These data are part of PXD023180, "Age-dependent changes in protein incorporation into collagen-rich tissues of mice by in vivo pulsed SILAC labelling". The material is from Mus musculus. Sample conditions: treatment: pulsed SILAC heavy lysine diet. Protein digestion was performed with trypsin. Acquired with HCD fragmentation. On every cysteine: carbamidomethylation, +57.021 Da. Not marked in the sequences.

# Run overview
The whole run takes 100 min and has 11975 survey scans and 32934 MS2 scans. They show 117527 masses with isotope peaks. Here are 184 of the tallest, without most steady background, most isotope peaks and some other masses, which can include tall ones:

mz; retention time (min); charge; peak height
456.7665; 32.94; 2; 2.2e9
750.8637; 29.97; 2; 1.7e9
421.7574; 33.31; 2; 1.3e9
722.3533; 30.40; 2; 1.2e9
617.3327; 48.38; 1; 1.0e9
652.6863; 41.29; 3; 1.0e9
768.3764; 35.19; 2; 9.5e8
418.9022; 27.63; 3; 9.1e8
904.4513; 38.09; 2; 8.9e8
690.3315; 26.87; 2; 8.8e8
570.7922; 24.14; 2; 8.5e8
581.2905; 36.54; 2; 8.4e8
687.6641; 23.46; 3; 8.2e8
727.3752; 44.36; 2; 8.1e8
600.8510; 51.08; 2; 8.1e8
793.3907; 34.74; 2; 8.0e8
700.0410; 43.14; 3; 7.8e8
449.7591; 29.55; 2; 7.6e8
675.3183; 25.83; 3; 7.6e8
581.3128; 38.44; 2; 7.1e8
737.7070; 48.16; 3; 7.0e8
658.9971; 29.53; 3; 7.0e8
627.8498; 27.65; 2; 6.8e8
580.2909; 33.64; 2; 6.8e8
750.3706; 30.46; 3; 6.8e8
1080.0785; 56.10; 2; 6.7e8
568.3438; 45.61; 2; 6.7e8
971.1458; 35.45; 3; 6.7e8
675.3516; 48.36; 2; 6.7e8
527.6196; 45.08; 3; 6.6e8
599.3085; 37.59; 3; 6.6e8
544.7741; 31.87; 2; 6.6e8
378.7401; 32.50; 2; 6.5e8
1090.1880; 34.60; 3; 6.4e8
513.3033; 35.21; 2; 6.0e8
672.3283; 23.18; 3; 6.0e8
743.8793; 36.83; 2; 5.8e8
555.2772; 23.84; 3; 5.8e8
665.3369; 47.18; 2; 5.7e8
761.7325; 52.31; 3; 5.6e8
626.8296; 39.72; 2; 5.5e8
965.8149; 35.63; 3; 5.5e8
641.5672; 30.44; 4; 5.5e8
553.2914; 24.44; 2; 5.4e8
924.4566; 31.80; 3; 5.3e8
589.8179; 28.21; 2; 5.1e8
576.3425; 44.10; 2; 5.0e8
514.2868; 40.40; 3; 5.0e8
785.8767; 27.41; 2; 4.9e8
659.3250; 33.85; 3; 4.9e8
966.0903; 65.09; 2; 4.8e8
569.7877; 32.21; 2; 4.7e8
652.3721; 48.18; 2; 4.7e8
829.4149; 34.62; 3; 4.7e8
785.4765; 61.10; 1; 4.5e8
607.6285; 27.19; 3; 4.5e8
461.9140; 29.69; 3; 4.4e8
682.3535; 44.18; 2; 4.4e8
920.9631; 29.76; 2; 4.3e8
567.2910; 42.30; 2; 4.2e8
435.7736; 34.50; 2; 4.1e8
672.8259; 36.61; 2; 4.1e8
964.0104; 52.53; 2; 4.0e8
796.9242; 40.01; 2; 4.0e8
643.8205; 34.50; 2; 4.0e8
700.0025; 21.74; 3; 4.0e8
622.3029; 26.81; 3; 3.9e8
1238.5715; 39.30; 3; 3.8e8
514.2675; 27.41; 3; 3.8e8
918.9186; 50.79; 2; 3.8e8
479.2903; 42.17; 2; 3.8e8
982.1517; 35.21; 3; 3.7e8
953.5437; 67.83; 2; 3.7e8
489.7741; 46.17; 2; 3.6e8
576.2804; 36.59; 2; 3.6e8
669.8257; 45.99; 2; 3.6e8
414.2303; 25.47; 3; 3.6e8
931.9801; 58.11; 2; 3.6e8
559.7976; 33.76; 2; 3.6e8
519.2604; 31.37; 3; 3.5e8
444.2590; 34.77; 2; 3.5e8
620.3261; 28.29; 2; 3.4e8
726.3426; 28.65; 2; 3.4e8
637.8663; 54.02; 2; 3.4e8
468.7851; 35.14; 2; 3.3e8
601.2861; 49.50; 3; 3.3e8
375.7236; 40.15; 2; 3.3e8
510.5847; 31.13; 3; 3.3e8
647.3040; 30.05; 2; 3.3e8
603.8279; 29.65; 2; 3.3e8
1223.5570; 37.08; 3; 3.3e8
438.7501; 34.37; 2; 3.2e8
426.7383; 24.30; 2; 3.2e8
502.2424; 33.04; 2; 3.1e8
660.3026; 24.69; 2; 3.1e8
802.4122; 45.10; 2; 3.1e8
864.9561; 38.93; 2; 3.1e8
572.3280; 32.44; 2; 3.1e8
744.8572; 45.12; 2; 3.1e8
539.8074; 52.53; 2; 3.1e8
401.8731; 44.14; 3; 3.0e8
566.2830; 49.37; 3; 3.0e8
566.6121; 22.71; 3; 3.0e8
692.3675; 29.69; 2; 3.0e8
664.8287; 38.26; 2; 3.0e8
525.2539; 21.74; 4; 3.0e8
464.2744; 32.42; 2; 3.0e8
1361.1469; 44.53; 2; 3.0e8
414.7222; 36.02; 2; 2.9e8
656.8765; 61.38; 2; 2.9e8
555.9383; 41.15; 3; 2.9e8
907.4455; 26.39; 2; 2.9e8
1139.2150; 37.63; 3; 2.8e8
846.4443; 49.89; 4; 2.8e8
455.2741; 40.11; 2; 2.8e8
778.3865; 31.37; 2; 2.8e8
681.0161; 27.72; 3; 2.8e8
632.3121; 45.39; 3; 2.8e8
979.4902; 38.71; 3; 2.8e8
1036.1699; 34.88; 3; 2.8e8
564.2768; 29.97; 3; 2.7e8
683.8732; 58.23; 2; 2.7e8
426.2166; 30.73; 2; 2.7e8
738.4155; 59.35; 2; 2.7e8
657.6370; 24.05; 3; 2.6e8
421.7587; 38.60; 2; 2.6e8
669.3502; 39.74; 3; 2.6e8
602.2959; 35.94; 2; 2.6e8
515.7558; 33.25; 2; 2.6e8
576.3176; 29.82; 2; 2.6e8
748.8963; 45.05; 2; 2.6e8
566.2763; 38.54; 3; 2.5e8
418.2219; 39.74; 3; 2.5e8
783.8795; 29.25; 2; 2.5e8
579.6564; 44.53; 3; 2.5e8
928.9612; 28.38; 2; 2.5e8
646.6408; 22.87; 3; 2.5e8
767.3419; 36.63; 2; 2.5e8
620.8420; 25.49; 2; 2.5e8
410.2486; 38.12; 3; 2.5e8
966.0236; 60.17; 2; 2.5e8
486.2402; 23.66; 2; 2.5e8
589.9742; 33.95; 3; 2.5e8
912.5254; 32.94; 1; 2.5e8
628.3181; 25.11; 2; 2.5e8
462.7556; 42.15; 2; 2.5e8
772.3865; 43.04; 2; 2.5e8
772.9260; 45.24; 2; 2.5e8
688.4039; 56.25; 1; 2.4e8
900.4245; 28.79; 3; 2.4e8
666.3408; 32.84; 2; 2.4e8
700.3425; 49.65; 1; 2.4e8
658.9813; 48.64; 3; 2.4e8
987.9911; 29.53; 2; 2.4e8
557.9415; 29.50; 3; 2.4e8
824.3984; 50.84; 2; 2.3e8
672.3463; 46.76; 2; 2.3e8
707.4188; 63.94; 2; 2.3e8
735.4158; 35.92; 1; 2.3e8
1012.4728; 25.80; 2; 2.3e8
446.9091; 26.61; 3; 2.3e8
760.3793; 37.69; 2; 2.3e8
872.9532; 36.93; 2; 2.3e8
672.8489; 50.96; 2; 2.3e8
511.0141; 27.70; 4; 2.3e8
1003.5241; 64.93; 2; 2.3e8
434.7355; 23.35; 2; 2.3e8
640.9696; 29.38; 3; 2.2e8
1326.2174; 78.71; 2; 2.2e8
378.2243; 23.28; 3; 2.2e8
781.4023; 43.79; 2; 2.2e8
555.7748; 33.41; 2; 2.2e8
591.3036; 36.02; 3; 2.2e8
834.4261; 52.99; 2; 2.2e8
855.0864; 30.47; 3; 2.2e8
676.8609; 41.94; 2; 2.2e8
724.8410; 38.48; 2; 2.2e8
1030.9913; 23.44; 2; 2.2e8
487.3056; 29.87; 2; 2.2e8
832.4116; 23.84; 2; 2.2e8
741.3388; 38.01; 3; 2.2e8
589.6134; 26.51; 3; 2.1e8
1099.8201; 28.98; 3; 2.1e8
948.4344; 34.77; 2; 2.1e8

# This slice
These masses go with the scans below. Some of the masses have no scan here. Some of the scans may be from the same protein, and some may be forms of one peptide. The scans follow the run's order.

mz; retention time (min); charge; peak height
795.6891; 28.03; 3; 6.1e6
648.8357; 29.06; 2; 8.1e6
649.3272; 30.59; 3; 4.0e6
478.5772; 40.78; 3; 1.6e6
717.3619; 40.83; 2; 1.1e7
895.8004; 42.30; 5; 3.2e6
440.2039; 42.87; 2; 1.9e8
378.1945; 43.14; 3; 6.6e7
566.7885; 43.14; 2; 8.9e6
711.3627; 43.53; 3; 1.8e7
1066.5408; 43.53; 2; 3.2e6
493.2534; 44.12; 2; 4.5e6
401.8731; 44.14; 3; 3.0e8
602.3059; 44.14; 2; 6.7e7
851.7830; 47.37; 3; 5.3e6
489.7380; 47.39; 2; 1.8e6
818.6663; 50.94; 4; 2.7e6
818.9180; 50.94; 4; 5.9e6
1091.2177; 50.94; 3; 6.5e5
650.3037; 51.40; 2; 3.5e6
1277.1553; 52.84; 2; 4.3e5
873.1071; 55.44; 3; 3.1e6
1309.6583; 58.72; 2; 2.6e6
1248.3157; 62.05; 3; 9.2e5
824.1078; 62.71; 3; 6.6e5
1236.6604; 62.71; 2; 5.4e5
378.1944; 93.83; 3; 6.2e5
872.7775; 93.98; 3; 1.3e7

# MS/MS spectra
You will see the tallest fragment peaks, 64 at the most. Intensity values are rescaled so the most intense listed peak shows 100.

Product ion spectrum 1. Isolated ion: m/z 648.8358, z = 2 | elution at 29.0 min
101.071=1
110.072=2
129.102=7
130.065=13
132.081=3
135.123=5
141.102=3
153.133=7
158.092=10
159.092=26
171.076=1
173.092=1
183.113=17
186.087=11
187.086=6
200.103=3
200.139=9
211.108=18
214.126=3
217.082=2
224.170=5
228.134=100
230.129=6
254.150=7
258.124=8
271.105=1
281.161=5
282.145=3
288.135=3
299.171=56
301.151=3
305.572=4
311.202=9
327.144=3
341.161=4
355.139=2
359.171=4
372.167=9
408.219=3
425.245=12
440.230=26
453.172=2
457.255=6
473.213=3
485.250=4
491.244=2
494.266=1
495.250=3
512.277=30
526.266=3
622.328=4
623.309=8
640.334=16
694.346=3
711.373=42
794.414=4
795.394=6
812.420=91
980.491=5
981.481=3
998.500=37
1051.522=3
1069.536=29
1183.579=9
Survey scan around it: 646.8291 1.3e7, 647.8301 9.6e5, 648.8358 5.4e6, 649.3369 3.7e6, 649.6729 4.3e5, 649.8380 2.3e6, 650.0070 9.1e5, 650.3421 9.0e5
Fragment annotation:
mz,ion
228.134,b2
812.420,y8
299.171,b3
711.373,y7
998.500,y9
512.277,y5
1069.536,y10
159.092,immonium W
211.108,b2-NH3
640.334,y6
425.245,y4
186.087,int NA
158.092,int NA-CO
200.139,a2
372.167,int NAW
1183.579,y11
311.202,y3
258.124,int AW
623.309,y6-NH3
153.133,y1
230.129,int AW-CO
795.394,y8-NH3
457.255,a4
224.170,y2
281.161,b3-H2O
980.491,y9-H2O
135.123,y1-H2O
622.328,y6-H2O
794.414,y8-H2O
341.161,int AWT-H2O
485.250,b4
359.171,int AWT
282.145,b3-NH3
200.103,int AQ
526.266,y10-H2O++
301.151,int TAQ
288.135,int WT
981.481,y9-NH3
408.219,y4-NH3
473.213,int NAWT
694.346,y7-NH3
1051.522,y10-H2O
495.250,y5-NH3
491.244,y9-NH3++
101.071,immonium Q
173.092,int TA
494.266,y5-H2O
Proposed peptide: INAWTAQSNSAK(+6)
Conf.: near certain, 99%
Other possibilities: -
Source protein: Lactadherin (Mfge8, P21956)

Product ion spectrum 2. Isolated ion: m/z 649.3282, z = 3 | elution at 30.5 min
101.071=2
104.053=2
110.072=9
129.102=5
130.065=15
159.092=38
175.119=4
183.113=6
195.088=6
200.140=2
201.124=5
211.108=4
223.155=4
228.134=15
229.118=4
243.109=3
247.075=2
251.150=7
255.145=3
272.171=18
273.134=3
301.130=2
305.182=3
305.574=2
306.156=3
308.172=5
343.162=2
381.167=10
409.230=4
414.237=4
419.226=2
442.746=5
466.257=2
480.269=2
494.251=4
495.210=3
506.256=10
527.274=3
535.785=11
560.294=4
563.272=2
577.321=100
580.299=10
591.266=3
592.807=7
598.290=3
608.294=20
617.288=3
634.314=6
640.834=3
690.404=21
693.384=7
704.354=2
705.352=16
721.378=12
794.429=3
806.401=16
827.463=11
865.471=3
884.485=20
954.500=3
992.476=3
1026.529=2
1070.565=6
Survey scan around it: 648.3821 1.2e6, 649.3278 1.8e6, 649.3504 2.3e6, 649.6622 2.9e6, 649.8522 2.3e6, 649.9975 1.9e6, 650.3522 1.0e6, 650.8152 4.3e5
Fragment annotation:
mz,ion
159.092,immonium W
806.401,y8
705.352,y7
506.256,y5
634.314,y6
201.124,a2
129.102,y1-H2O
229.118,b2
211.108,b2-H2O
617.288,y6-NH3
992.476,y9
954.500,b9
305.182,y3
101.071,immonium Q
419.226,y4
200.140,y2-H2O
343.162,b3
Proposed peptide: LDNQGKINAWTAQSNSAK
Conf.: near certain, 99%
Other possibilities: -
Source protein: Lactadherin (Mfge8, P21956)

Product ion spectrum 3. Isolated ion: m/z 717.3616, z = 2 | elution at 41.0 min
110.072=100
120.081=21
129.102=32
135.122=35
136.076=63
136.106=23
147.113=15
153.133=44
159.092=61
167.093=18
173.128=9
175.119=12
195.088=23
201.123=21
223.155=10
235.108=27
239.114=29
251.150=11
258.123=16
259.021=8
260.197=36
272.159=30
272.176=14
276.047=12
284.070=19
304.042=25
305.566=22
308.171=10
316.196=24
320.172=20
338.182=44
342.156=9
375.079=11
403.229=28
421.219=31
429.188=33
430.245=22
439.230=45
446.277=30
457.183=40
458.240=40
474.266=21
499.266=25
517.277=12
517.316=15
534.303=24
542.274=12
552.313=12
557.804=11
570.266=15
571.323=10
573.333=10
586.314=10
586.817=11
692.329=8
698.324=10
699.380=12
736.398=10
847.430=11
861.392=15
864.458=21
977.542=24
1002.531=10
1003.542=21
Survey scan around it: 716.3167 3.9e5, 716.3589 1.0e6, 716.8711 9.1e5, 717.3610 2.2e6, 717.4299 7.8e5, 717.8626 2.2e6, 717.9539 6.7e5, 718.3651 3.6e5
Fragment annotation:
mz,ion
110.072,immonium H
136.076,immonium Y
153.133,y1
457.183,b4
135.122,y1-H2O
429.188,a4
403.229,y3
235.108,a2
316.196,y2
977.542,y8
136.106,y1-NH3
864.458,y7
120.081,immonium F
474.266,y4
861.392,b7
570.266,b5
542.274,a5
557.804,y9++
847.430,y7-NH3
586.817,y10++ isotope
736.398,y6
698.324,b6
573.333,y5
308.171,int GHI
586.314,y10++
342.156,int FGH
Proposed peptide: DFGHIQYVASYK(+6)
Conf.: near certain, 99%
Other possibilities: -
Source protein: Lactadherin (Mfge8, P21956)

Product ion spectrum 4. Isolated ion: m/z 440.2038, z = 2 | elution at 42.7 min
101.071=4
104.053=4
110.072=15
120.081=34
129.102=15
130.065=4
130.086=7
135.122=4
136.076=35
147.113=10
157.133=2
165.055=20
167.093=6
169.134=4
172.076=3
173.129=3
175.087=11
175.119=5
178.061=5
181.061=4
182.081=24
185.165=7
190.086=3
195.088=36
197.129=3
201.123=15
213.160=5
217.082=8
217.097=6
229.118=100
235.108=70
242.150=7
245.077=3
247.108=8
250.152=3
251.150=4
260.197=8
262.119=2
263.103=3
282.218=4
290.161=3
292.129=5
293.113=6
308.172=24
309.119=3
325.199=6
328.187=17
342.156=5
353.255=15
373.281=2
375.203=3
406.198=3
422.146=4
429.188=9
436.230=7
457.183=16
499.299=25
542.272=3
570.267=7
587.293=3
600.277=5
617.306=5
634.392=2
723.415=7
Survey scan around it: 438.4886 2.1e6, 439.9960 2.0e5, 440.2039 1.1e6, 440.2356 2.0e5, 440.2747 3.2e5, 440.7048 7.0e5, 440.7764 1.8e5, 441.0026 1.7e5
Fragment annotation:
mz,ion
235.108,a2
136.076,immonium Y
120.081,immonium F
308.172,int GHI
182.081,y1
457.183,b4
110.072,immonium H
429.188,a4
436.230,int GHIQ
570.267,b5
293.113,y2-NH3
600.277,y5-NH3
342.156,int FGH
617.306,y5
292.129,a3
101.071,immonium Q
406.198,y3-NH3
263.103,b2
542.272,y4-H2O
Proposed peptide: DFGHIQY
Conf.: toss-up, 45%
Other possibilities: -
Source protein: Lactadherin (Mfge8, P21956), if the peptide is right

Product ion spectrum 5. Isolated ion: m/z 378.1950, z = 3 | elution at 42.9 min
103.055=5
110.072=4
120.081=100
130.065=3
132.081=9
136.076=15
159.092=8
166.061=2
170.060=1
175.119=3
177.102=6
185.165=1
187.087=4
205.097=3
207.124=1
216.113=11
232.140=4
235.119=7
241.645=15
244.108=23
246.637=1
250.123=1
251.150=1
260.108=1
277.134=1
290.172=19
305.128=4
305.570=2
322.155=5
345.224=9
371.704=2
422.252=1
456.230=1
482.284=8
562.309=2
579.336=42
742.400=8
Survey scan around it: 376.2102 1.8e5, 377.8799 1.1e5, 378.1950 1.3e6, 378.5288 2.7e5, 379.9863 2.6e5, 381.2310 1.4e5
Fragment annotation:
mz,ion
120.081,immonium F
579.336,y5
244.108,int GW
290.172,y5++
241.645,y4++
136.076,immonium Y
216.113,int GW-CO
345.224,y3
482.284,y4
159.092,immonium W
742.400,y6
235.119,int PH
177.102,a2
187.087,b2-H2O
110.072,immonium H
232.140,y2
205.097,b2
175.119,y1
371.704,y6++
562.309,y5-NH3
207.124,int PH-CO
456.230,y7-NH3++
251.150,int HL
Proposed peptide: FGWYPHLGR
Conf.: near certain, 99%
Other possibilities: -
Source protein: Lactadherin (Mfge8, P21956)

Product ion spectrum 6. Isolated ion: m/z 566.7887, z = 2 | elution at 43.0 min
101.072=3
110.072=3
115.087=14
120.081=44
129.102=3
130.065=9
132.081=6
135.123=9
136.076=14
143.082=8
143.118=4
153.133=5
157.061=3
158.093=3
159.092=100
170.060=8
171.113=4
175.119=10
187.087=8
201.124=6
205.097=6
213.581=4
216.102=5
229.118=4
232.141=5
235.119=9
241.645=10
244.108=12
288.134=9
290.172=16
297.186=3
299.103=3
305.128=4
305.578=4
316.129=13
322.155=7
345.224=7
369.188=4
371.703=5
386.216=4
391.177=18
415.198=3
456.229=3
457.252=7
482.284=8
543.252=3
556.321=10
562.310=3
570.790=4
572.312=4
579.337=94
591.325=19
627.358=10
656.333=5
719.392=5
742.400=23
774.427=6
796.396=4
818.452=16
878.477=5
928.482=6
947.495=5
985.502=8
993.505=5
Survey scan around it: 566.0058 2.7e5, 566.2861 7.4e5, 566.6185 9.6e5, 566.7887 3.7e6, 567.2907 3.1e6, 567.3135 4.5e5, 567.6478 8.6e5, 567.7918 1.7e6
Same neutral mass as scan 5, at another charge and at about the same time. Shared peaks include scan 5's y2, y3, y4, y4++, y5, y5++, y6 and y6++.
Fragment annotation:
mz,ion
159.092,immonium W
579.337,y5
120.081,immonium F
742.400,y6
391.177,b3
290.172,y5++
136.076,immonium Y
244.108,int GW
241.645,y4++
175.119,y1
235.119,int PH
482.284,y4
187.087,b2-H2O
985.502,y8
345.224,y3
205.097,b2
928.482,y7
371.703,y6++
232.141,y2
143.118,int LG-CO
171.113,int LG
110.072,immonium H
562.310,y5-NH3
456.229,y7-NH3++
158.093,y1-NH3
Proposed peptide: FGWYPHLGR
Conf.: near certain, 99%
Other possibilities: -
Source protein: Lactadherin (Mfge8, P21956)

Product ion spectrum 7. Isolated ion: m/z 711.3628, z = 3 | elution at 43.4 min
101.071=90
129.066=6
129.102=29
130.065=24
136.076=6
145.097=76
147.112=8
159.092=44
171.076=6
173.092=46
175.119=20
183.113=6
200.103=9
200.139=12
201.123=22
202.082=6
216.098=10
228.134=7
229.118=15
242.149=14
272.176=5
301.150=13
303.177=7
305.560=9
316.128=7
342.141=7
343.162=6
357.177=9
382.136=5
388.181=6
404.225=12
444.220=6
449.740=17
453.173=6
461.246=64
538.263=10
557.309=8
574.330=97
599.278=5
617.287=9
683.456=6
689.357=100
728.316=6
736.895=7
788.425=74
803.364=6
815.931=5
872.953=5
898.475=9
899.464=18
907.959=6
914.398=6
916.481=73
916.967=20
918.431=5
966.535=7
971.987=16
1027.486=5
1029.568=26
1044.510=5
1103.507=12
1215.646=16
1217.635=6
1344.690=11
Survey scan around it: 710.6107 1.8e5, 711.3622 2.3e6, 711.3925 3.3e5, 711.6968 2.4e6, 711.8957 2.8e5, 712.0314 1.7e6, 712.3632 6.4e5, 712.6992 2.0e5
Fragment annotation:
mz,ion
689.357,y6
574.330,y5
101.071,immonium Q
145.097,a2
788.425,y7
916.481,y8
461.246,y4
173.092,b2
159.092,immonium W
1029.568,y9
201.123,int DL-CO
175.119,y1
899.464,y8-NH3
449.740,y8-H2O++
1215.646,y10
971.987,y17-NH3++
229.118,int DL
242.149,int LQ
301.150,b3
1103.507,b10
200.139,int AK
404.225,y3
1344.690,y11
216.098,int QS
898.475,y8-H2O
200.103,int AQ
557.309,y5-NH3
316.128,int EW
736.895,y12++
228.134,int QV
303.177,y2
444.220,y4-NH3
907.959,y16-NH3++
343.162,int QVD
202.082,int SN
388.181,b4
872.953,y15++
815.931,y14++
Proposed peptide: TAQSNSAKEWLQVDLGTQR
Conf.: near certain, 99%
Other possibilities: -
Source protein: Lactadherin (Mfge8, P21956)

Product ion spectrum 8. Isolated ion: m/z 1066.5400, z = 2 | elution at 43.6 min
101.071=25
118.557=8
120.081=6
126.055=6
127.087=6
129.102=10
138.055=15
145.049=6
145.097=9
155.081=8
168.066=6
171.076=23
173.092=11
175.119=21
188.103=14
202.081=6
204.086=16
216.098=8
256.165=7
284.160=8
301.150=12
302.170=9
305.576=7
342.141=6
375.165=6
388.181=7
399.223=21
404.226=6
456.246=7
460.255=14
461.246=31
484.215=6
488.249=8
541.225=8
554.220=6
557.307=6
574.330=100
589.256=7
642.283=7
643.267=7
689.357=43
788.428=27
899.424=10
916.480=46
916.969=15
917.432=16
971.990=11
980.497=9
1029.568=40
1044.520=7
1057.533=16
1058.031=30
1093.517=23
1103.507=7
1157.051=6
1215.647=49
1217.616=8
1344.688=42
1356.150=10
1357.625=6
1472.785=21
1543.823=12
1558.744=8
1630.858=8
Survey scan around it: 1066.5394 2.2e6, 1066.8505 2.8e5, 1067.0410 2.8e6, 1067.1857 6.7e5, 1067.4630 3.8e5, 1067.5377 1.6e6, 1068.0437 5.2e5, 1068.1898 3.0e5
Same neutral mass as scan 7, in a different charge state and at about the same time. The peaks in common include scan 7's y4, y5, y6, y7, y8, y9, y10 and y11.
Fragment annotation:
mz,ion
574.330,y5
1215.647,y10
916.480,y8
689.357,y6
1344.688,y11
1029.568,y9
461.246,y4
1058.031,precursor-NH3++
788.428,y7
101.071,immonium Q
175.119,y1
1472.785,y12
917.432,b9
1057.533,precursor-H2O++
188.103,int QS-CO
1543.823,y13
301.150,b3
971.990,y17-NH3++
173.092,b2
899.424,b9-H2O
145.097,a2
980.497,y17++
1558.744,b14
1630.858,y14
155.081,b2-H2O
216.098,int QS
642.283,b7-H2O
456.246,int LQVD
1103.507,b10
589.256,b6
643.267,b7-NH3
388.181,b4
484.215,b5-H2O
404.226,y3
557.307,y5-NH3
202.081,int SN
Proposed peptide: TAQSNSAKEWLQVDLGTQR
Conf.: near certain, 99%
Other possibilities: -
Source protein: Lactadherin (Mfge8, P21956)

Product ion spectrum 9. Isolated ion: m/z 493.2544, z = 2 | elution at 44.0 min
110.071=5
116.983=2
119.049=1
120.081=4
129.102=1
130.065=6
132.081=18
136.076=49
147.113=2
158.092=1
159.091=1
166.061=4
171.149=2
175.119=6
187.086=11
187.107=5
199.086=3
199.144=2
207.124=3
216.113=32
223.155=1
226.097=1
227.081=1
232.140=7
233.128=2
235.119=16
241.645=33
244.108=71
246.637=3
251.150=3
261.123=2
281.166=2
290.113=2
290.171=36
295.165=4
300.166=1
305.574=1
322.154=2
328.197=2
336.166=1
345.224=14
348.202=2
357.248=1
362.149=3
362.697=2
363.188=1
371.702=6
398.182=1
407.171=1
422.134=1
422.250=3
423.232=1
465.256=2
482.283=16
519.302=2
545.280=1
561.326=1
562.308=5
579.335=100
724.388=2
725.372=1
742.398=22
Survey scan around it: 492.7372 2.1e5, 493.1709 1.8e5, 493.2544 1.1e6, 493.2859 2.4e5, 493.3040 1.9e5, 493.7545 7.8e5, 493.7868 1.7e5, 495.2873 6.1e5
Relative to scan 6, this peptide measures about 147.07 Da lighter. Shared peaks include that scan's y2, y3, y4, y4++, y5, y5++, y6 and y6++. Moved by the same mass: scan 6's b3 to 244.108 (b2 here).
Fragment annotation:
mz,ion
579.335,y5
244.108,b2
136.076,immonium Y
290.171,y5++
241.645,y4++
216.113,a2
742.398,y6
482.283,y4
235.119,int PH
345.224,y3
232.140,y2
175.119,y1
371.702,y6++
562.308,y5-NH3
110.071,immonium H
251.150,int HL
207.124,int PH-CO
348.202,int PHL
465.256,y4-NH3
233.128,int YP-CO
261.123,int YP
328.197,y3-NH3
407.171,b3
398.182,int YPH
223.155,int HL-CO
226.097,b2-H2O
158.092,y1-NH3
725.372,y6-NH3
159.091,immonium W
363.188,y6-NH3++
Proposed peptide: GWYPHLGR
Conf.: near certain, 99%
Other possibilities: -
Source protein: Lactadherin (Mfge8, P21956)

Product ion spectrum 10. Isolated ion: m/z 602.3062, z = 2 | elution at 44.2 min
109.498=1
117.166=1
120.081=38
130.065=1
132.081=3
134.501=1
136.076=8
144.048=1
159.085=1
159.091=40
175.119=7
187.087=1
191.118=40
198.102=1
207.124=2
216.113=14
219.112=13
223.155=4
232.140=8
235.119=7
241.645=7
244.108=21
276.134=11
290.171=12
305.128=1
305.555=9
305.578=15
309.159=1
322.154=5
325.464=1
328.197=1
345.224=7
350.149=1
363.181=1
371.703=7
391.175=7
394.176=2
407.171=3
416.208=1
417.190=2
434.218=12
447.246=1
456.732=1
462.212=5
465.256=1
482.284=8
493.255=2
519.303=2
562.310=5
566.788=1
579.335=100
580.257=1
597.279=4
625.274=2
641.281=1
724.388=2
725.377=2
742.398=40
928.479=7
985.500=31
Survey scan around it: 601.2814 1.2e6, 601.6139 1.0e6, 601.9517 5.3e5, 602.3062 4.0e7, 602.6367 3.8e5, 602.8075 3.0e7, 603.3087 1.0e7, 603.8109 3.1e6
Against scan 5, the neutral mass is about 71.03 Da heavier. The peaks in common include scan 5's y1, y2, y3, y4, y5, y5++, y6 and y6++. Shifted by that mass: scan 5's b2 to 276.134 (b3 here).
Fragment annotation:
mz,ion
579.335,y5
191.118,a2
159.091,immonium W
742.398,y6
120.081,immonium F
985.500,y8
244.108,int GW
216.113,int GW-CO
219.112,b2
434.218,a4
290.171,y5++
276.134,b3
482.284,y4
232.140,y2
136.076,immonium Y
391.175,int FGW
235.119,int PH
371.703,y6++
345.224,y3
928.479,y7
175.119,y1
562.310,y5-NH3
462.212,b4
322.154,int WY-CO
597.279,a5
407.171,int GWY
493.255,y8++
625.274,b5
207.124,int PH-CO
725.377,y6-NH3
566.788,y9++
350.149,int WY
328.197,y3-NH3
465.256,y4-NH3
Proposed peptide: AFGWYPHLGR
Conf.: near certain, 99%
Other possibilities: -
Source protein: Lactadherin (Mfge8, P21956)

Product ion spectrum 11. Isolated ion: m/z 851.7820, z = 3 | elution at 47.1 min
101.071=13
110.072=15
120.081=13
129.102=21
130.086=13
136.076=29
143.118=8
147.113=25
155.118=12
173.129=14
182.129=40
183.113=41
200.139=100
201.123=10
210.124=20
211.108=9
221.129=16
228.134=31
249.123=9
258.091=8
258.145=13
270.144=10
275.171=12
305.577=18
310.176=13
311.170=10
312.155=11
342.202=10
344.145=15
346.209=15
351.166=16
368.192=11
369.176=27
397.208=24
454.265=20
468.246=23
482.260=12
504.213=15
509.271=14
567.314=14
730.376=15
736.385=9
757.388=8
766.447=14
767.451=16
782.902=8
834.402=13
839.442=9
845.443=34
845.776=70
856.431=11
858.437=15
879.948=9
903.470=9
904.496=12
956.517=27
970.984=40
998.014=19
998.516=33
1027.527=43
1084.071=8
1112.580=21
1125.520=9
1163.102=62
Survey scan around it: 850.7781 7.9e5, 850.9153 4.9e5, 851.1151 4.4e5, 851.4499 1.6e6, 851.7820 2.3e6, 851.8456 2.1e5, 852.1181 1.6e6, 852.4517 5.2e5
Fragment annotation:
mz,ion
200.139,a2
845.776,precursor-NH3+++
1163.102,y21++
1027.527,y18++
183.113,int VT-H2O
970.984,y17++
845.443,precursor-H2O+++
228.134,b2
136.076,immonium Y
369.176,b4-NH3
147.113,y1
397.208,y3
468.246,y4
1112.580,y20++
129.102,y1-H2O
210.124,b2-H2O
110.072,immonium H
858.437,y7
730.376,y6
173.129,int VT-CO
567.314,y5
101.071,a1
120.081,immonium F
310.176,y2
258.145,int VTG
130.086,y1-NH3
482.260,b5-NH3
312.155,b3-NH3
856.431,y15++
368.192,b4-H2O
201.123,int VT
311.170,b3-H2O
839.442,b16-NH3++
211.108,b2-NH3
903.470,b17-NH3++
782.902,b15-NH3++
1084.071,y19++
Proposed peptide: QVTGIITQGARDFGHIQYVASYK isolated at M+1
Conf.: near certain, 99%
Other possibilities: -
Source protein: Lactadherin (Mfge8, P21956)

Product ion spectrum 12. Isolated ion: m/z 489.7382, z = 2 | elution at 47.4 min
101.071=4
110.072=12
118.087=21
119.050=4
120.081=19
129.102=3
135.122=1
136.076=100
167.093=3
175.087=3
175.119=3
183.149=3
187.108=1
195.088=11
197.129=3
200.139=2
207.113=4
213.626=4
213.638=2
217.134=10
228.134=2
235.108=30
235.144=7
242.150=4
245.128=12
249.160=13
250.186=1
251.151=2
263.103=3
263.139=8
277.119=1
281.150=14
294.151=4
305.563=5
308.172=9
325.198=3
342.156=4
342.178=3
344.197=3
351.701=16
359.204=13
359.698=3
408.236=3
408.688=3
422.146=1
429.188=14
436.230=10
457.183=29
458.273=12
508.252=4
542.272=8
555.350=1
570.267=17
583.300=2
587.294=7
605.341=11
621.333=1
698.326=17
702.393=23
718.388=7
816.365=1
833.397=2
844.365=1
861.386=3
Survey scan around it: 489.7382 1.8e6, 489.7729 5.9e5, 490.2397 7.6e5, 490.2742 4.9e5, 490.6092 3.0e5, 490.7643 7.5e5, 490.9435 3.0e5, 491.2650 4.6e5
Relative to scan 3, the neutral mass is about 455.25 Da lighter. Recurring here: scan 3's b4, b5, b6 and b7. Shifted by that mass: scan 3's y5 to 118.087 (y1 here), y6 to 281.150 (y2 here).
Fragment annotation:
mz,ion
136.076,immonium Y
235.108,a2
457.183,b4
118.087,y1
120.081,immonium F
698.326,b6
570.267,b5
281.150,y2
429.188,a4
110.072,immonium H
195.088,int GH
436.230,int GHIQ
308.172,int GHI
263.139,y2-H2O
542.272,a5
101.071,immonium Q
342.156,int FGH
242.150,int IQ
167.093,int GH-CO
263.103,b2
861.386,b7
251.151,int HI
833.397,a7
844.365,b7-NH3
Proposed peptide: DFGHIQYV
Conf.: very likely, 95%
Other possibilities: -
Source protein: Lactadherin (Mfge8, P21956)

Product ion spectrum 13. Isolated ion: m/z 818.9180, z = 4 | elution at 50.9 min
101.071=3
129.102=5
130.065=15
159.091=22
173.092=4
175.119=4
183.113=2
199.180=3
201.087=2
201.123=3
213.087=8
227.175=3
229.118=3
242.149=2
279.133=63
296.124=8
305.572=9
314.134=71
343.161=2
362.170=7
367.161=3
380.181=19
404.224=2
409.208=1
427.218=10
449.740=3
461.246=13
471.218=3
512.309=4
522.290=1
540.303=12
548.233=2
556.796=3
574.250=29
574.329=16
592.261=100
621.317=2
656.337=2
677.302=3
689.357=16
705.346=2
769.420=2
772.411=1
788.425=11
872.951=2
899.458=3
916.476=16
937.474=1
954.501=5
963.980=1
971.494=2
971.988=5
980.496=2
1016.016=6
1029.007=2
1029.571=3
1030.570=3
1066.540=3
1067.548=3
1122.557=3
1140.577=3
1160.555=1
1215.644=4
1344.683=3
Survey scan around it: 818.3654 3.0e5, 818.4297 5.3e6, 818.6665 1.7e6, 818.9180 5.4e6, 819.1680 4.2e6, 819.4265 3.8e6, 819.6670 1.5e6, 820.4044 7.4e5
Fragment annotation:
mz,ion
159.091,immonium W
916.476,y8
689.357,y6
574.329,y5
461.246,y4
788.425,y7
1016.016,y18++
954.501,b9
971.988,y17-NH3++
175.119,y1
1215.644,y10
1030.570,y9 isotope
101.071,immonium Q
1066.540,y19++
229.118,b2
1344.683,y11
471.218,b4
1029.571,y9
1140.577,b10
449.740,y8-H2O++
201.123,a2
899.458,y8-NH3
971.494,y17-H2O++
404.224,y3
980.496,y17++
1029.007,b19++
621.317,b11++
343.161,b3
656.337,b6
769.420,b7
872.951,y15++
937.474,b9-NH3
772.411,y13++
Proposed peptide: LDNQGKINAWTAQSNSAKEWLQVDLGTQR isolated at M+1
Conf.: near certain, 99%
Other possibilities: -
Source protein: Lactadherin (Mfge8, P21956)

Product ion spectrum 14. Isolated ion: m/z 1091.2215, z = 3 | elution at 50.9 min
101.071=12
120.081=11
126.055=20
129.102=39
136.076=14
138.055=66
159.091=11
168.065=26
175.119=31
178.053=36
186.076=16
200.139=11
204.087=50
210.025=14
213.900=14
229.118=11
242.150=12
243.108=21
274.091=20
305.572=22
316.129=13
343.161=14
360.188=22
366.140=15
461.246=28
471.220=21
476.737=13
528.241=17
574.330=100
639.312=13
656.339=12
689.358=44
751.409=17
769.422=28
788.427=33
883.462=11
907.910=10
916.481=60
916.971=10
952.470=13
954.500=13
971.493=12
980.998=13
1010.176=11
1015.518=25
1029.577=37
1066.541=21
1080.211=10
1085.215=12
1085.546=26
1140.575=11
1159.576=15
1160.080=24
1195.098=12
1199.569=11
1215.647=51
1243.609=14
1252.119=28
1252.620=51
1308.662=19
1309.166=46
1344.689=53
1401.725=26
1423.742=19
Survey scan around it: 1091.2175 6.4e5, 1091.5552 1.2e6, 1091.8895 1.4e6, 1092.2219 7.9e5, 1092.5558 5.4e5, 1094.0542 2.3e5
Against scan 7, the neutral mass is about 1139.58 Da heavier. Recurring here: scan 7's y4, y5, y6, y7, y8, y9, y10 and y11.
Fragment annotation:
mz,ion
574.330,y5
916.481,y8
1344.689,y11
1215.647,y10
1252.620,y22++ isotope
1309.166,y23++ isotope
689.358,y6
1029.577,y9
788.427,y7
175.119,y1
769.422,b7
461.246,y4
1252.119,y22++
1085.546,precursor-NH3+++
1160.080,y20++ isotope
243.108,int NQ
1066.541,y19++
471.220,b4
1308.662,y23++
751.409,b7-H2O
528.241,b5
1159.576,y20++
1243.609,y22-NH3++
343.161,b3
639.312,b6-NH3
316.129,int EW
954.500,b9
971.493,y17-H2O++
1195.098,y21++
242.150,int LQ
656.339,b6
1085.215,precursor-H2O+++
101.071,immonium Q
229.118,b2
200.139,int AK
1140.575,b10
883.462,b8
159.091,immonium W
Proposed peptide: LDNQGKINAWTAQSNSAKEWLQVDLGTQR
Conf.: near certain, 99%
Other possibilities: -
Source protein: Lactadherin (Mfge8, P21956)

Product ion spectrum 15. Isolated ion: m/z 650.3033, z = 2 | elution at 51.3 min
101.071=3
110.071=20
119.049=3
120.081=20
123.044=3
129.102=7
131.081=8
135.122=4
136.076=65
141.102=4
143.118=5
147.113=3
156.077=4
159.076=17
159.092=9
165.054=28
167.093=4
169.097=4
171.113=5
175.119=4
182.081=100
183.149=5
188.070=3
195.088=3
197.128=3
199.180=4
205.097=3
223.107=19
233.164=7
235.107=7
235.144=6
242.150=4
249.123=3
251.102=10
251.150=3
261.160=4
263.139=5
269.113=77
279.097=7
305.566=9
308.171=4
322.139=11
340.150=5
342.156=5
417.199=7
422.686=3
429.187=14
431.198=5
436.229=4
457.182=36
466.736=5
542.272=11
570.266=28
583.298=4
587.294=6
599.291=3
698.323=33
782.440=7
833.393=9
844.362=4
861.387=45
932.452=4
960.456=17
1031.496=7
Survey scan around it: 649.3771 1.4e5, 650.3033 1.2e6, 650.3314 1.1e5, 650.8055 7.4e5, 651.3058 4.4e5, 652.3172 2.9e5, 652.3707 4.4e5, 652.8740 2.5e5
Relative to scan 12, this peptide measures about 321.13 Da heavier. The peaks in common include that scan's b4, b5, b6 and b7.
Fragment annotation:
mz,ion
182.081,y1
269.113,y2
136.076,immonium Y
861.387,b7
457.182,b4
698.323,b6
570.266,b5
110.071,immonium H
120.081,immonium F
159.076,int AS
960.456,b8
429.187,a4
542.272,a5
322.139,y3-H2O
251.102,y2-H2O
833.393,a7
131.081,int AS-CO
235.107,a2
1031.496,b9
235.144,int YV-CO
263.139,int YV
340.150,y3
171.113,int VA
342.156,int FGH
431.198,b7++
143.118,int VA-CO
242.150,int IQ
167.093,int GH-CO
844.362,b7-NH3
308.171,int GHI
436.229,int GHIQ
195.088,int GH
205.097,int FG
251.150,int HI
101.071,immonium Q
422.686,b7-NH3++
Proposed peptide: DFGHIQYVASY
Conf.: near certain, 99%
Other possibilities: -
Source protein: Lactadherin (Mfge8, P21956)

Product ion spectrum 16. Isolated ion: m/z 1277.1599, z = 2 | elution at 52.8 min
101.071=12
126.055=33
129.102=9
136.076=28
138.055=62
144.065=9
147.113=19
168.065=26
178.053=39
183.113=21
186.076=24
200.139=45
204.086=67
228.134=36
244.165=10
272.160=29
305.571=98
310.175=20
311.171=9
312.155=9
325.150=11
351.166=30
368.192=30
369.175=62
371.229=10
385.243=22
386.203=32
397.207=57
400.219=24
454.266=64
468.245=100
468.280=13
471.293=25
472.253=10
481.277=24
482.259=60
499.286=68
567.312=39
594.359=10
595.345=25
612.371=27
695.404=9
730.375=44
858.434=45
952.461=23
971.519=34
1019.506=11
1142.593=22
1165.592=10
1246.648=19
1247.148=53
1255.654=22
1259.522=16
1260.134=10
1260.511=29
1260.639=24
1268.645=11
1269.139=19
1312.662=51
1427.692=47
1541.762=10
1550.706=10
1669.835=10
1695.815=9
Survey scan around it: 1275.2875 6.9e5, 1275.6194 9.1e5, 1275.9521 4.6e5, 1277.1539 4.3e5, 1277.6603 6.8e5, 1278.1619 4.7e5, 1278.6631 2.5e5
Fragment annotation:
mz,ion
468.245,y4
499.286,b5
369.175,b4-NH3
482.259,b5-NH3
397.207,y3
1312.662,y11
1427.692,y12
200.139,a2
858.434,y7
730.375,y6
567.312,y5
228.134,b2
971.519,y8
386.203,b4
368.192,b4-H2O
272.160,int TGI
136.076,immonium Y
612.371,b6
595.345,b6-NH3
471.293,a5
481.277,b5-H2O
385.243,int TGII
310.175,y2
1269.139,precursor-NH3++ isotope
147.113,y1
101.071,a1
1019.506,y18-NH3++
1268.645,precursor-NH3++
1165.592,y10
594.359,b6-H2O
371.229,int VTGI
129.102,y1-H2O
312.155,b3-NH3
311.171,b3-H2O
695.404,b7-H2O
Proposed peptide: QVTGIITQ(deam)GARDFGHIQYVASYK
Conf.: toss-up, 60%
Other possibilities: QVTGIITQGARDFGHIQYVASYK isolated at M+1 [long shot, 30%]
Source protein: Lactadherin (Mfge8, P21956)

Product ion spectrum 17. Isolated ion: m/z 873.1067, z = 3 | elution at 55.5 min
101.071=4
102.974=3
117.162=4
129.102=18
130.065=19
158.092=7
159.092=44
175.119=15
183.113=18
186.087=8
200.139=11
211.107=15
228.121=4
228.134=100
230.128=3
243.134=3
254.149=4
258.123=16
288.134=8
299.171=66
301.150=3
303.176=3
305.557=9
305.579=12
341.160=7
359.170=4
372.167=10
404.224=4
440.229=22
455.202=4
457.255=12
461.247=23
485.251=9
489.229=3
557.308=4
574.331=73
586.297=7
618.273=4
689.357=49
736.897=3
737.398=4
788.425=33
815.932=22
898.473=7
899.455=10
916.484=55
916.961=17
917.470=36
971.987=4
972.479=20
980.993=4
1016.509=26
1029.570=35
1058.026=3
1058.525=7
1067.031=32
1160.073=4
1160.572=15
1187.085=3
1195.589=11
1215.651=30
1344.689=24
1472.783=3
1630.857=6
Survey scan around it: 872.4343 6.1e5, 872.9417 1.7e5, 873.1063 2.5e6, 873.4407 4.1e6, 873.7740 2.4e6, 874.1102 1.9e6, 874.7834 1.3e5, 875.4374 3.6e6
Against scan 7, this peptide measures about 485.23 Da heavier. The peaks in common include that scan's y6, y7, y8, y9, y10, y11, y12++ and y14++.
Fragment annotation:
mz,ion
228.134,b2
574.331,y5
299.171,b3
916.484,y8
689.357,y6
159.092,immonium W
917.470,y16++ isotope
1029.570,y9
788.425,y7
1067.031,y19++
1215.651,y10
1016.509,y18++
1344.689,y11
461.247,y4
815.932,y14++
972.479,y17-NH3++
916.961,y16++
258.123,int AW
175.119,y1
211.107,b2-NH3
457.255,a4
1195.589,y21++
200.139,a2
372.167,int NAW
899.455,y8-NH3
485.251,b4
186.087,int NA
288.134,int WT
158.092,y1-NH3
1058.525,y19-NH3++
341.160,int AWT-H2O
898.473,y8-H2O
586.297,b5
1630.857,y14
404.224,y3
980.993,y17++
1160.073,y20++
737.398,y12++ isotope
101.071,immonium Q
359.170,int AWT
557.308,y5-NH3
971.987,y17-H2O++
230.128,int AW-CO
301.150,int TAQ
303.176,y2
1187.085,y21-NH3++
736.897,y12++
1472.783,y12
1058.026,y19-H2O++
Proposed peptide: INAWTAQSN(deam)SAKEWLQVDLGTQR
Conf.: near certain, 98%
Other possibilities: -
Source protein: Lactadherin (Mfge8, P21956)

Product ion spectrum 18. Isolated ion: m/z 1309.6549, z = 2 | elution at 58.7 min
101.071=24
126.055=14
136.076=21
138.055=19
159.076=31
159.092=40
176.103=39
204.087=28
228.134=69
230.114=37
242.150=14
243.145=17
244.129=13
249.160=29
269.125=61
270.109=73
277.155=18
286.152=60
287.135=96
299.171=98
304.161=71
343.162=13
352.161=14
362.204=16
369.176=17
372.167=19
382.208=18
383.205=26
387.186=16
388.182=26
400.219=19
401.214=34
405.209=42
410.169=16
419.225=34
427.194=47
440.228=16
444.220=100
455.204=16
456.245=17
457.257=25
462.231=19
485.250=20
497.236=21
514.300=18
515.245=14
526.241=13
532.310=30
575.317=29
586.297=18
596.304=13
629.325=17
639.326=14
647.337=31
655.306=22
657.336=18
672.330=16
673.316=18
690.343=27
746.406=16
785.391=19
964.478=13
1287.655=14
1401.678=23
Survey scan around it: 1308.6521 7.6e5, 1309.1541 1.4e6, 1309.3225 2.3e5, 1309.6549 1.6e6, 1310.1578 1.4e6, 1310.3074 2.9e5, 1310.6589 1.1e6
Fragment annotation:
mz,ion
444.220,y4-H2O
299.171,b3
287.135,y2-NH3
304.161,y2
228.134,b2
286.152,y2-H2O
405.209,y3
159.092,immonium W
401.214,int NSAK
159.076,int SA
575.317,y5
690.343,y6
388.182,y3-NH3
457.257,a4
101.071,immonium Q
1401.678,b13
485.250,b4
462.231,y4
785.391,b7
372.167,int NAW
586.297,b5
657.336,b6
673.316,y6-NH3
456.245,int LQVD
387.186,int DLGT
672.330,y6-H2O
242.150,int LQ
639.326,b6-H2O
964.478,b17++
343.162,int QVD
Proposed peptide: INAWTAQSNSAKEWLQVDLGTQ(deam)R isolated at M+1
Conf.: toss-up, 55%
Other possibilities: -
Source protein: Lactadherin (Mfge8, P21956), if the peptide is right

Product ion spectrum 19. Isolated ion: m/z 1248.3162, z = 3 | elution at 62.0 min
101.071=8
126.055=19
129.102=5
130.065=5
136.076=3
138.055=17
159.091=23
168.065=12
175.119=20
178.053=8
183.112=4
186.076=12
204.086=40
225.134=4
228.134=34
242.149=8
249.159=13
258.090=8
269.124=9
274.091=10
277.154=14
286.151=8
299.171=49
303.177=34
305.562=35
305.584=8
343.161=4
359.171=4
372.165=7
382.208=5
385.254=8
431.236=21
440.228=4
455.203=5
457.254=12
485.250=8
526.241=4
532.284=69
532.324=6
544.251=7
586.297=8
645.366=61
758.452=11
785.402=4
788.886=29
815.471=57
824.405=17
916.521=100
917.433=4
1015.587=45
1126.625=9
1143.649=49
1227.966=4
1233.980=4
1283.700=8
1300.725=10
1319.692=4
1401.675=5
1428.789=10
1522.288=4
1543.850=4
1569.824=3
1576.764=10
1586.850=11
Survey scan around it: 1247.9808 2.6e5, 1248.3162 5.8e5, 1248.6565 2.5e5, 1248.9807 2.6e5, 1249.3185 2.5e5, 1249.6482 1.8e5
Fragment annotation:
mz,ion
916.521,y9
532.284,y5
645.366,y6
815.471,y8
299.171,b3
1015.587,y10
303.177,y3
228.134,b2
159.091,immonium W
431.236,y4
175.119,y1
457.254,a4
758.452,y7
1586.850,y15
1300.725,y12
1428.789,y13
1126.625,y11-H2O
485.250,b4
101.071,immonium Q
242.149,int LQ
286.151,y3-NH3
1283.700,y12-NH3
586.297,b5
372.165,int NAW
1401.675,b13
343.161,int QVD
359.171,int AWT
1569.824,y15-NH3
Proposed peptide: INAWTAQSNSAKEWLQVDLGTQRQ(deam)VTGIITQGAR isolated at M+1
Conf.: likely, 75%
Other possibilities: INAWTAQSNSAKEWLQVDLGTQ(deam)RQVTGIITQGAR isolated at M+1 [long shot, 15%]
Source protein: Lactadherin (Mfge8, P21956)

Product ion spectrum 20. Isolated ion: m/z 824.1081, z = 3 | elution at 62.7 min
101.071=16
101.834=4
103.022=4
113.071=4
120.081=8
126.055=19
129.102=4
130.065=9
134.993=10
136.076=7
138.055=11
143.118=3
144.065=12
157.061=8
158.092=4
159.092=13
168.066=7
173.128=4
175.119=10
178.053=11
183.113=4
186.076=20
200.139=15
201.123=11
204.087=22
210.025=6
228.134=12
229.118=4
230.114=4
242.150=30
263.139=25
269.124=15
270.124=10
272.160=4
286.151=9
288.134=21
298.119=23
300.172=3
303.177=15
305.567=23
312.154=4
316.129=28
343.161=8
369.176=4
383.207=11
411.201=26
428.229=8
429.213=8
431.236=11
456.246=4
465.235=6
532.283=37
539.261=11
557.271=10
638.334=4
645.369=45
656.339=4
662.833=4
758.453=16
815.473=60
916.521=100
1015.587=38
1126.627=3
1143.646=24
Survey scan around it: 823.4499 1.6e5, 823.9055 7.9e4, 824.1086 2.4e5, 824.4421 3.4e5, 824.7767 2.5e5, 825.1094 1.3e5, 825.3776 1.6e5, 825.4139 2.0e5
Fragment annotation:
mz,ion
916.521,y9
815.473,y8
645.369,y6
1015.587,y10
532.283,y5
242.150,int LQ
316.129,b2
411.201,b3-H2O
1143.646,y11
298.119,b2-H2O
288.134,a2
758.453,y7
101.071,immonium Q
303.177,y3
200.139,int QV-CO
159.092,immonium W
228.134,int QV
539.261,b4-H2O
431.236,y4
201.123,int VT
175.119,y1
557.271,b4
286.151,y3-NH3
429.213,b3
428.229,int WLQ
343.161,int QVD
638.334,b5-H2O
229.118,int DL
183.113,int VT-H2O
173.128,int VT-CO
272.160,int LGT
656.339,b5
158.092,y1-NH3
456.246,int LQVD
230.114,int TQ
300.172,int WL
1126.627,y11-NH3
Proposed peptide: EWLQVDLGTQ(deam)RQVTGIITQGAR
Conf.: toss-up, 40%
Other possibilities: EWLQVDLGTQRQVTGIITQGAR isolated at M+1 [long shot, 30%]; EWLQVDLGTQRQ(deam)VTGIITQGAR [long shot, 20%]
Source protein: Lactadherin (Mfge8, P21956)

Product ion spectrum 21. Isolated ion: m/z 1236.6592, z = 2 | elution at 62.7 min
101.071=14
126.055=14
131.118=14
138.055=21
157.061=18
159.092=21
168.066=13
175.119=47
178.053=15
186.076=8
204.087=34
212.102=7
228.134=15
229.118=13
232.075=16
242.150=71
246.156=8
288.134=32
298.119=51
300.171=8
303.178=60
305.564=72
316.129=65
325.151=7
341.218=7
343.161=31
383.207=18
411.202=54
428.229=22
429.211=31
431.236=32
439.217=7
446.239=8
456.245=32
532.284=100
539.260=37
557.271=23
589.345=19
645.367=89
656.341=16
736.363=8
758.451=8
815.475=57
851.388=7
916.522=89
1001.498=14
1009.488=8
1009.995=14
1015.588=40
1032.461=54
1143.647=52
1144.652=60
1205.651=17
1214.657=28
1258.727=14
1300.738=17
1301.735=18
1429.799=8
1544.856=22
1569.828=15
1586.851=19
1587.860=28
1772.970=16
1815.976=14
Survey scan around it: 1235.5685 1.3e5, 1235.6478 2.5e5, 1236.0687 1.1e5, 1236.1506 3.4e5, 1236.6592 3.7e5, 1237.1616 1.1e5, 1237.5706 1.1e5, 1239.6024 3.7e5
Fragment annotation:
mz,ion
532.284,y5
645.367,y6
916.522,y9
242.150,int LQ
316.129,b2
1144.652,y11 isotope
303.178,y3
815.475,y8
411.202,b3-H2O
1143.647,y11
298.119,b2-H2O
175.119,y1
1015.588,y10
539.260,b4-H2O
288.134,a2
456.245,int LQVD
431.236,y4
343.161,int QVD
429.211,b3
1587.860,y15 isotope
557.271,b4
428.229,int WLQ
159.092,immonium W
1586.851,y15
656.341,b5
1569.828,y15-NH3
228.134,int QV
101.071,immonium Q
229.118,int DL
758.451,y7
300.171,int WL
246.156,y2
341.218,int LQV
Proposed peptide: EWLQVDLGTQ(deam)RQVTGIITQGAR isolated at M+2
Conf.: likely, 70%
Other possibilities: EWLQVDLGTQRQ(deam)VTGIITQGAR isolated at M+2 [long shot, 15%]
Source protein: Lactadherin (Mfge8, P21956)

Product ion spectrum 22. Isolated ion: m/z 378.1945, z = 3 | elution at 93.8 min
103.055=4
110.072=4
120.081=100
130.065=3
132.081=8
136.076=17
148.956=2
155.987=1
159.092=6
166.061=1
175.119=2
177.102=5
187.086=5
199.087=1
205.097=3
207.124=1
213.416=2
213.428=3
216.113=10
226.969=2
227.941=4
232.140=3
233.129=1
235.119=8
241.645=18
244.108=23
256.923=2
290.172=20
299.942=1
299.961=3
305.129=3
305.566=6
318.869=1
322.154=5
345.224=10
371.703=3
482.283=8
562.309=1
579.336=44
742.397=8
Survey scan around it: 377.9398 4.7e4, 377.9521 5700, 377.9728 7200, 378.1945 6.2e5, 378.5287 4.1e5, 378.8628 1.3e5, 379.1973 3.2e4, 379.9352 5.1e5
Same neutral mass as scan 6, at another charge, but 51 min later. Recurring here: that scan's y2, y3, y4, y4++, y5, y5++, y6 and y6++.
Fragment annotation:
mz,ion
120.081,immonium F
579.336,y5
244.108,int GW
290.172,y5++
241.645,y4++
136.076,immonium Y
216.113,int GW-CO
345.224,y3
235.119,int PH
742.397,y6
482.283,y4
159.092,immonium W
187.086,b2-H2O
177.102,a2
110.072,immonium H
232.140,y2
371.703,y6++
205.097,b2
175.119,y1
207.124,int PH-CO
562.309,y5-NH3
233.129,y4-NH3++
Proposed peptide: FGWYPHLGR
Conf.: near certain, 99%
Other possibilities: -
Source protein: Lactadherin (Mfge8, P21956)

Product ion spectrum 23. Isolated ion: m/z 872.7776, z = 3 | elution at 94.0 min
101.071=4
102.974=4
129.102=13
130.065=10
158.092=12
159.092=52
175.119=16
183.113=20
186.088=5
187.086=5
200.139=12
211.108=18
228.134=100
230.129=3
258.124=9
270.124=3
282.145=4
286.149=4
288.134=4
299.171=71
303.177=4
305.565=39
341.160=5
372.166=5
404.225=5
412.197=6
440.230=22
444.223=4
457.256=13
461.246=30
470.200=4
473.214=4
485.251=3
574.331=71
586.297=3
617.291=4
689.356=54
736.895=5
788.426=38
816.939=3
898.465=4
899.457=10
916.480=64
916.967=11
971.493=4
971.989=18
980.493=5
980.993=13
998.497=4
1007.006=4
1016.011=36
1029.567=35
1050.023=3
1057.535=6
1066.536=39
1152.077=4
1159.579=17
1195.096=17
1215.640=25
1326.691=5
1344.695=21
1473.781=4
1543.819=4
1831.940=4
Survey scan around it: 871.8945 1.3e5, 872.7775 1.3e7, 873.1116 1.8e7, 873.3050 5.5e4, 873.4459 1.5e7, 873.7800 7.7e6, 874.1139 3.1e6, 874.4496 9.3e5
Relative to scan 17, the neutral mass is about 0.99 Da lighter. Recurring here: that scan's y5, y6, y7, y8, y9, y10, y11 and y12++. Moved by the same mass, divided by the ion's charge: that scan's y17++ to 980.493, y18++ to 1016.011, y19++ to 1066.536, y20++ to 1159.579, y21++ to 1195.096.
Fragment annotation:
mz,ion
228.134,b2
299.171,b3
574.331,y5
916.480,y8
689.356,y6
159.092,immonium W
1066.536,y19++
788.426,y7
1016.011,y18++
1029.567,y9
461.246,y4
1215.640,y10
1344.695,y11
211.108,b2-NH3
971.989,y17-NH3++
1159.579,y20++
1195.096,y21++
175.119,y1
457.256,a4
200.139,a2
158.092,y1-NH3
899.457,y8-NH3
258.124,int AW
1057.535,y19-H2O++
186.088,int NA
1326.691,y11-H2O
980.493,y17++
404.225,y3
736.895,y12++
372.166,int NAW
303.177,y2
288.134,int WT
282.145,b3-NH3
1831.940,y16
898.465,y8-H2O
971.493,y17-H2O++
444.223,y4-NH3
1007.006,y18-H2O++
473.214,int NAWT
286.149,y2-NH3
1543.819,y13
101.071,immonium Q
485.251,b4
230.129,int AW-CO
270.124,int WT-H2O
586.297,b5
Proposed peptide: INAWTAQSNSAKEWLQVDLGTQR
Conf.: near certain, 99%
Other possibilities: -
Source protein: Lactadherin (Mfge8, P21956)

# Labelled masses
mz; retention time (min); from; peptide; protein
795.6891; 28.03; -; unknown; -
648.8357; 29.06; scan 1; INAWTAQSNSAK(+6); Mfge8
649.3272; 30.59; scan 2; LDNQGKINAWTAQSNSAK; Mfge8
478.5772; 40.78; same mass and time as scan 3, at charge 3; DFGHIQYVASYK(+6); Mfge8
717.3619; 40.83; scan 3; DFGHIQYVASYK(+6); Mfge8
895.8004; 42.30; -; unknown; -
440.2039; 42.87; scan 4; DFGHIQY (only a guess); Mfge8, if the peptide is right
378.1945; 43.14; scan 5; FGWYPHLGR; Mfge8
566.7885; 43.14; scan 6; FGWYPHLGR; Mfge8
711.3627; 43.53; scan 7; TAQSNSAKEWLQVDLGTQR; Mfge8
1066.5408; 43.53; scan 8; TAQSNSAKEWLQVDLGTQR; Mfge8
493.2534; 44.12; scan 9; GWYPHLGR; Mfge8
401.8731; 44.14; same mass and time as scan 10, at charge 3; AFGWYPHLGR; Mfge8
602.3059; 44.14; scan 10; AFGWYPHLGR; Mfge8
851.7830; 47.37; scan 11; QVTGIITQGARDFGHIQYVASYK isolated at M+1; Mfge8
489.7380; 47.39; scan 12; DFGHIQYV; Mfge8
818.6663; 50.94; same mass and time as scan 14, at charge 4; LDNQGKINAWTAQSNSAKEWLQVDLGTQR; Mfge8
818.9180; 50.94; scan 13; LDNQGKINAWTAQSNSAKEWLQVDLGTQR isolated at M+1; Mfge8
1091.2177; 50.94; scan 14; LDNQGKINAWTAQSNSAKEWLQVDLGTQR; Mfge8
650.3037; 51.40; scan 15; DFGHIQYVASY; Mfge8
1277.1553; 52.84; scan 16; QVTGIITQ(deam)GARDFGHIQYVASYK (uncertain); Mfge8
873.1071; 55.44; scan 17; INAWTAQSN(deam)SAKEWLQVDLGTQR; Mfge8
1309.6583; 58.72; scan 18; INAWTAQSNSAKEWLQVDLGTQ(deam)R isolated at M+1 (uncertain); Mfge8, if the peptide is right
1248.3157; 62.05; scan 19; INAWTAQSNSAKEWLQVDLGTQRQ(deam)VTGIITQGAR isolated at M+1 (uncertain); Mfge8
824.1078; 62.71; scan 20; EWLQVDLGTQ(deam)RQVTGIITQGAR (uncertain); Mfge8
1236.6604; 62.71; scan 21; EWLQVDLGTQ(deam)RQVTGIITQGAR isolated at M+2 (uncertain); Mfge8
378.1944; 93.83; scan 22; FGWYPHLGR; Mfge8
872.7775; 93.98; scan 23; INAWTAQSNSAKEWLQVDLGTQR; Mfge8

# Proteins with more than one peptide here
- Scans 1, 2, 3, 5, 6, 7, 8, 9, 10, 11, 12, 13, 14, 15, 16, 17, 19, 20, 21, 22 and 23: 14 peptides of Lactadherin (Mfge8, P21956). These scans cover residues 337-398 of its 463 residues. Scans 4 and 18 may belong here too.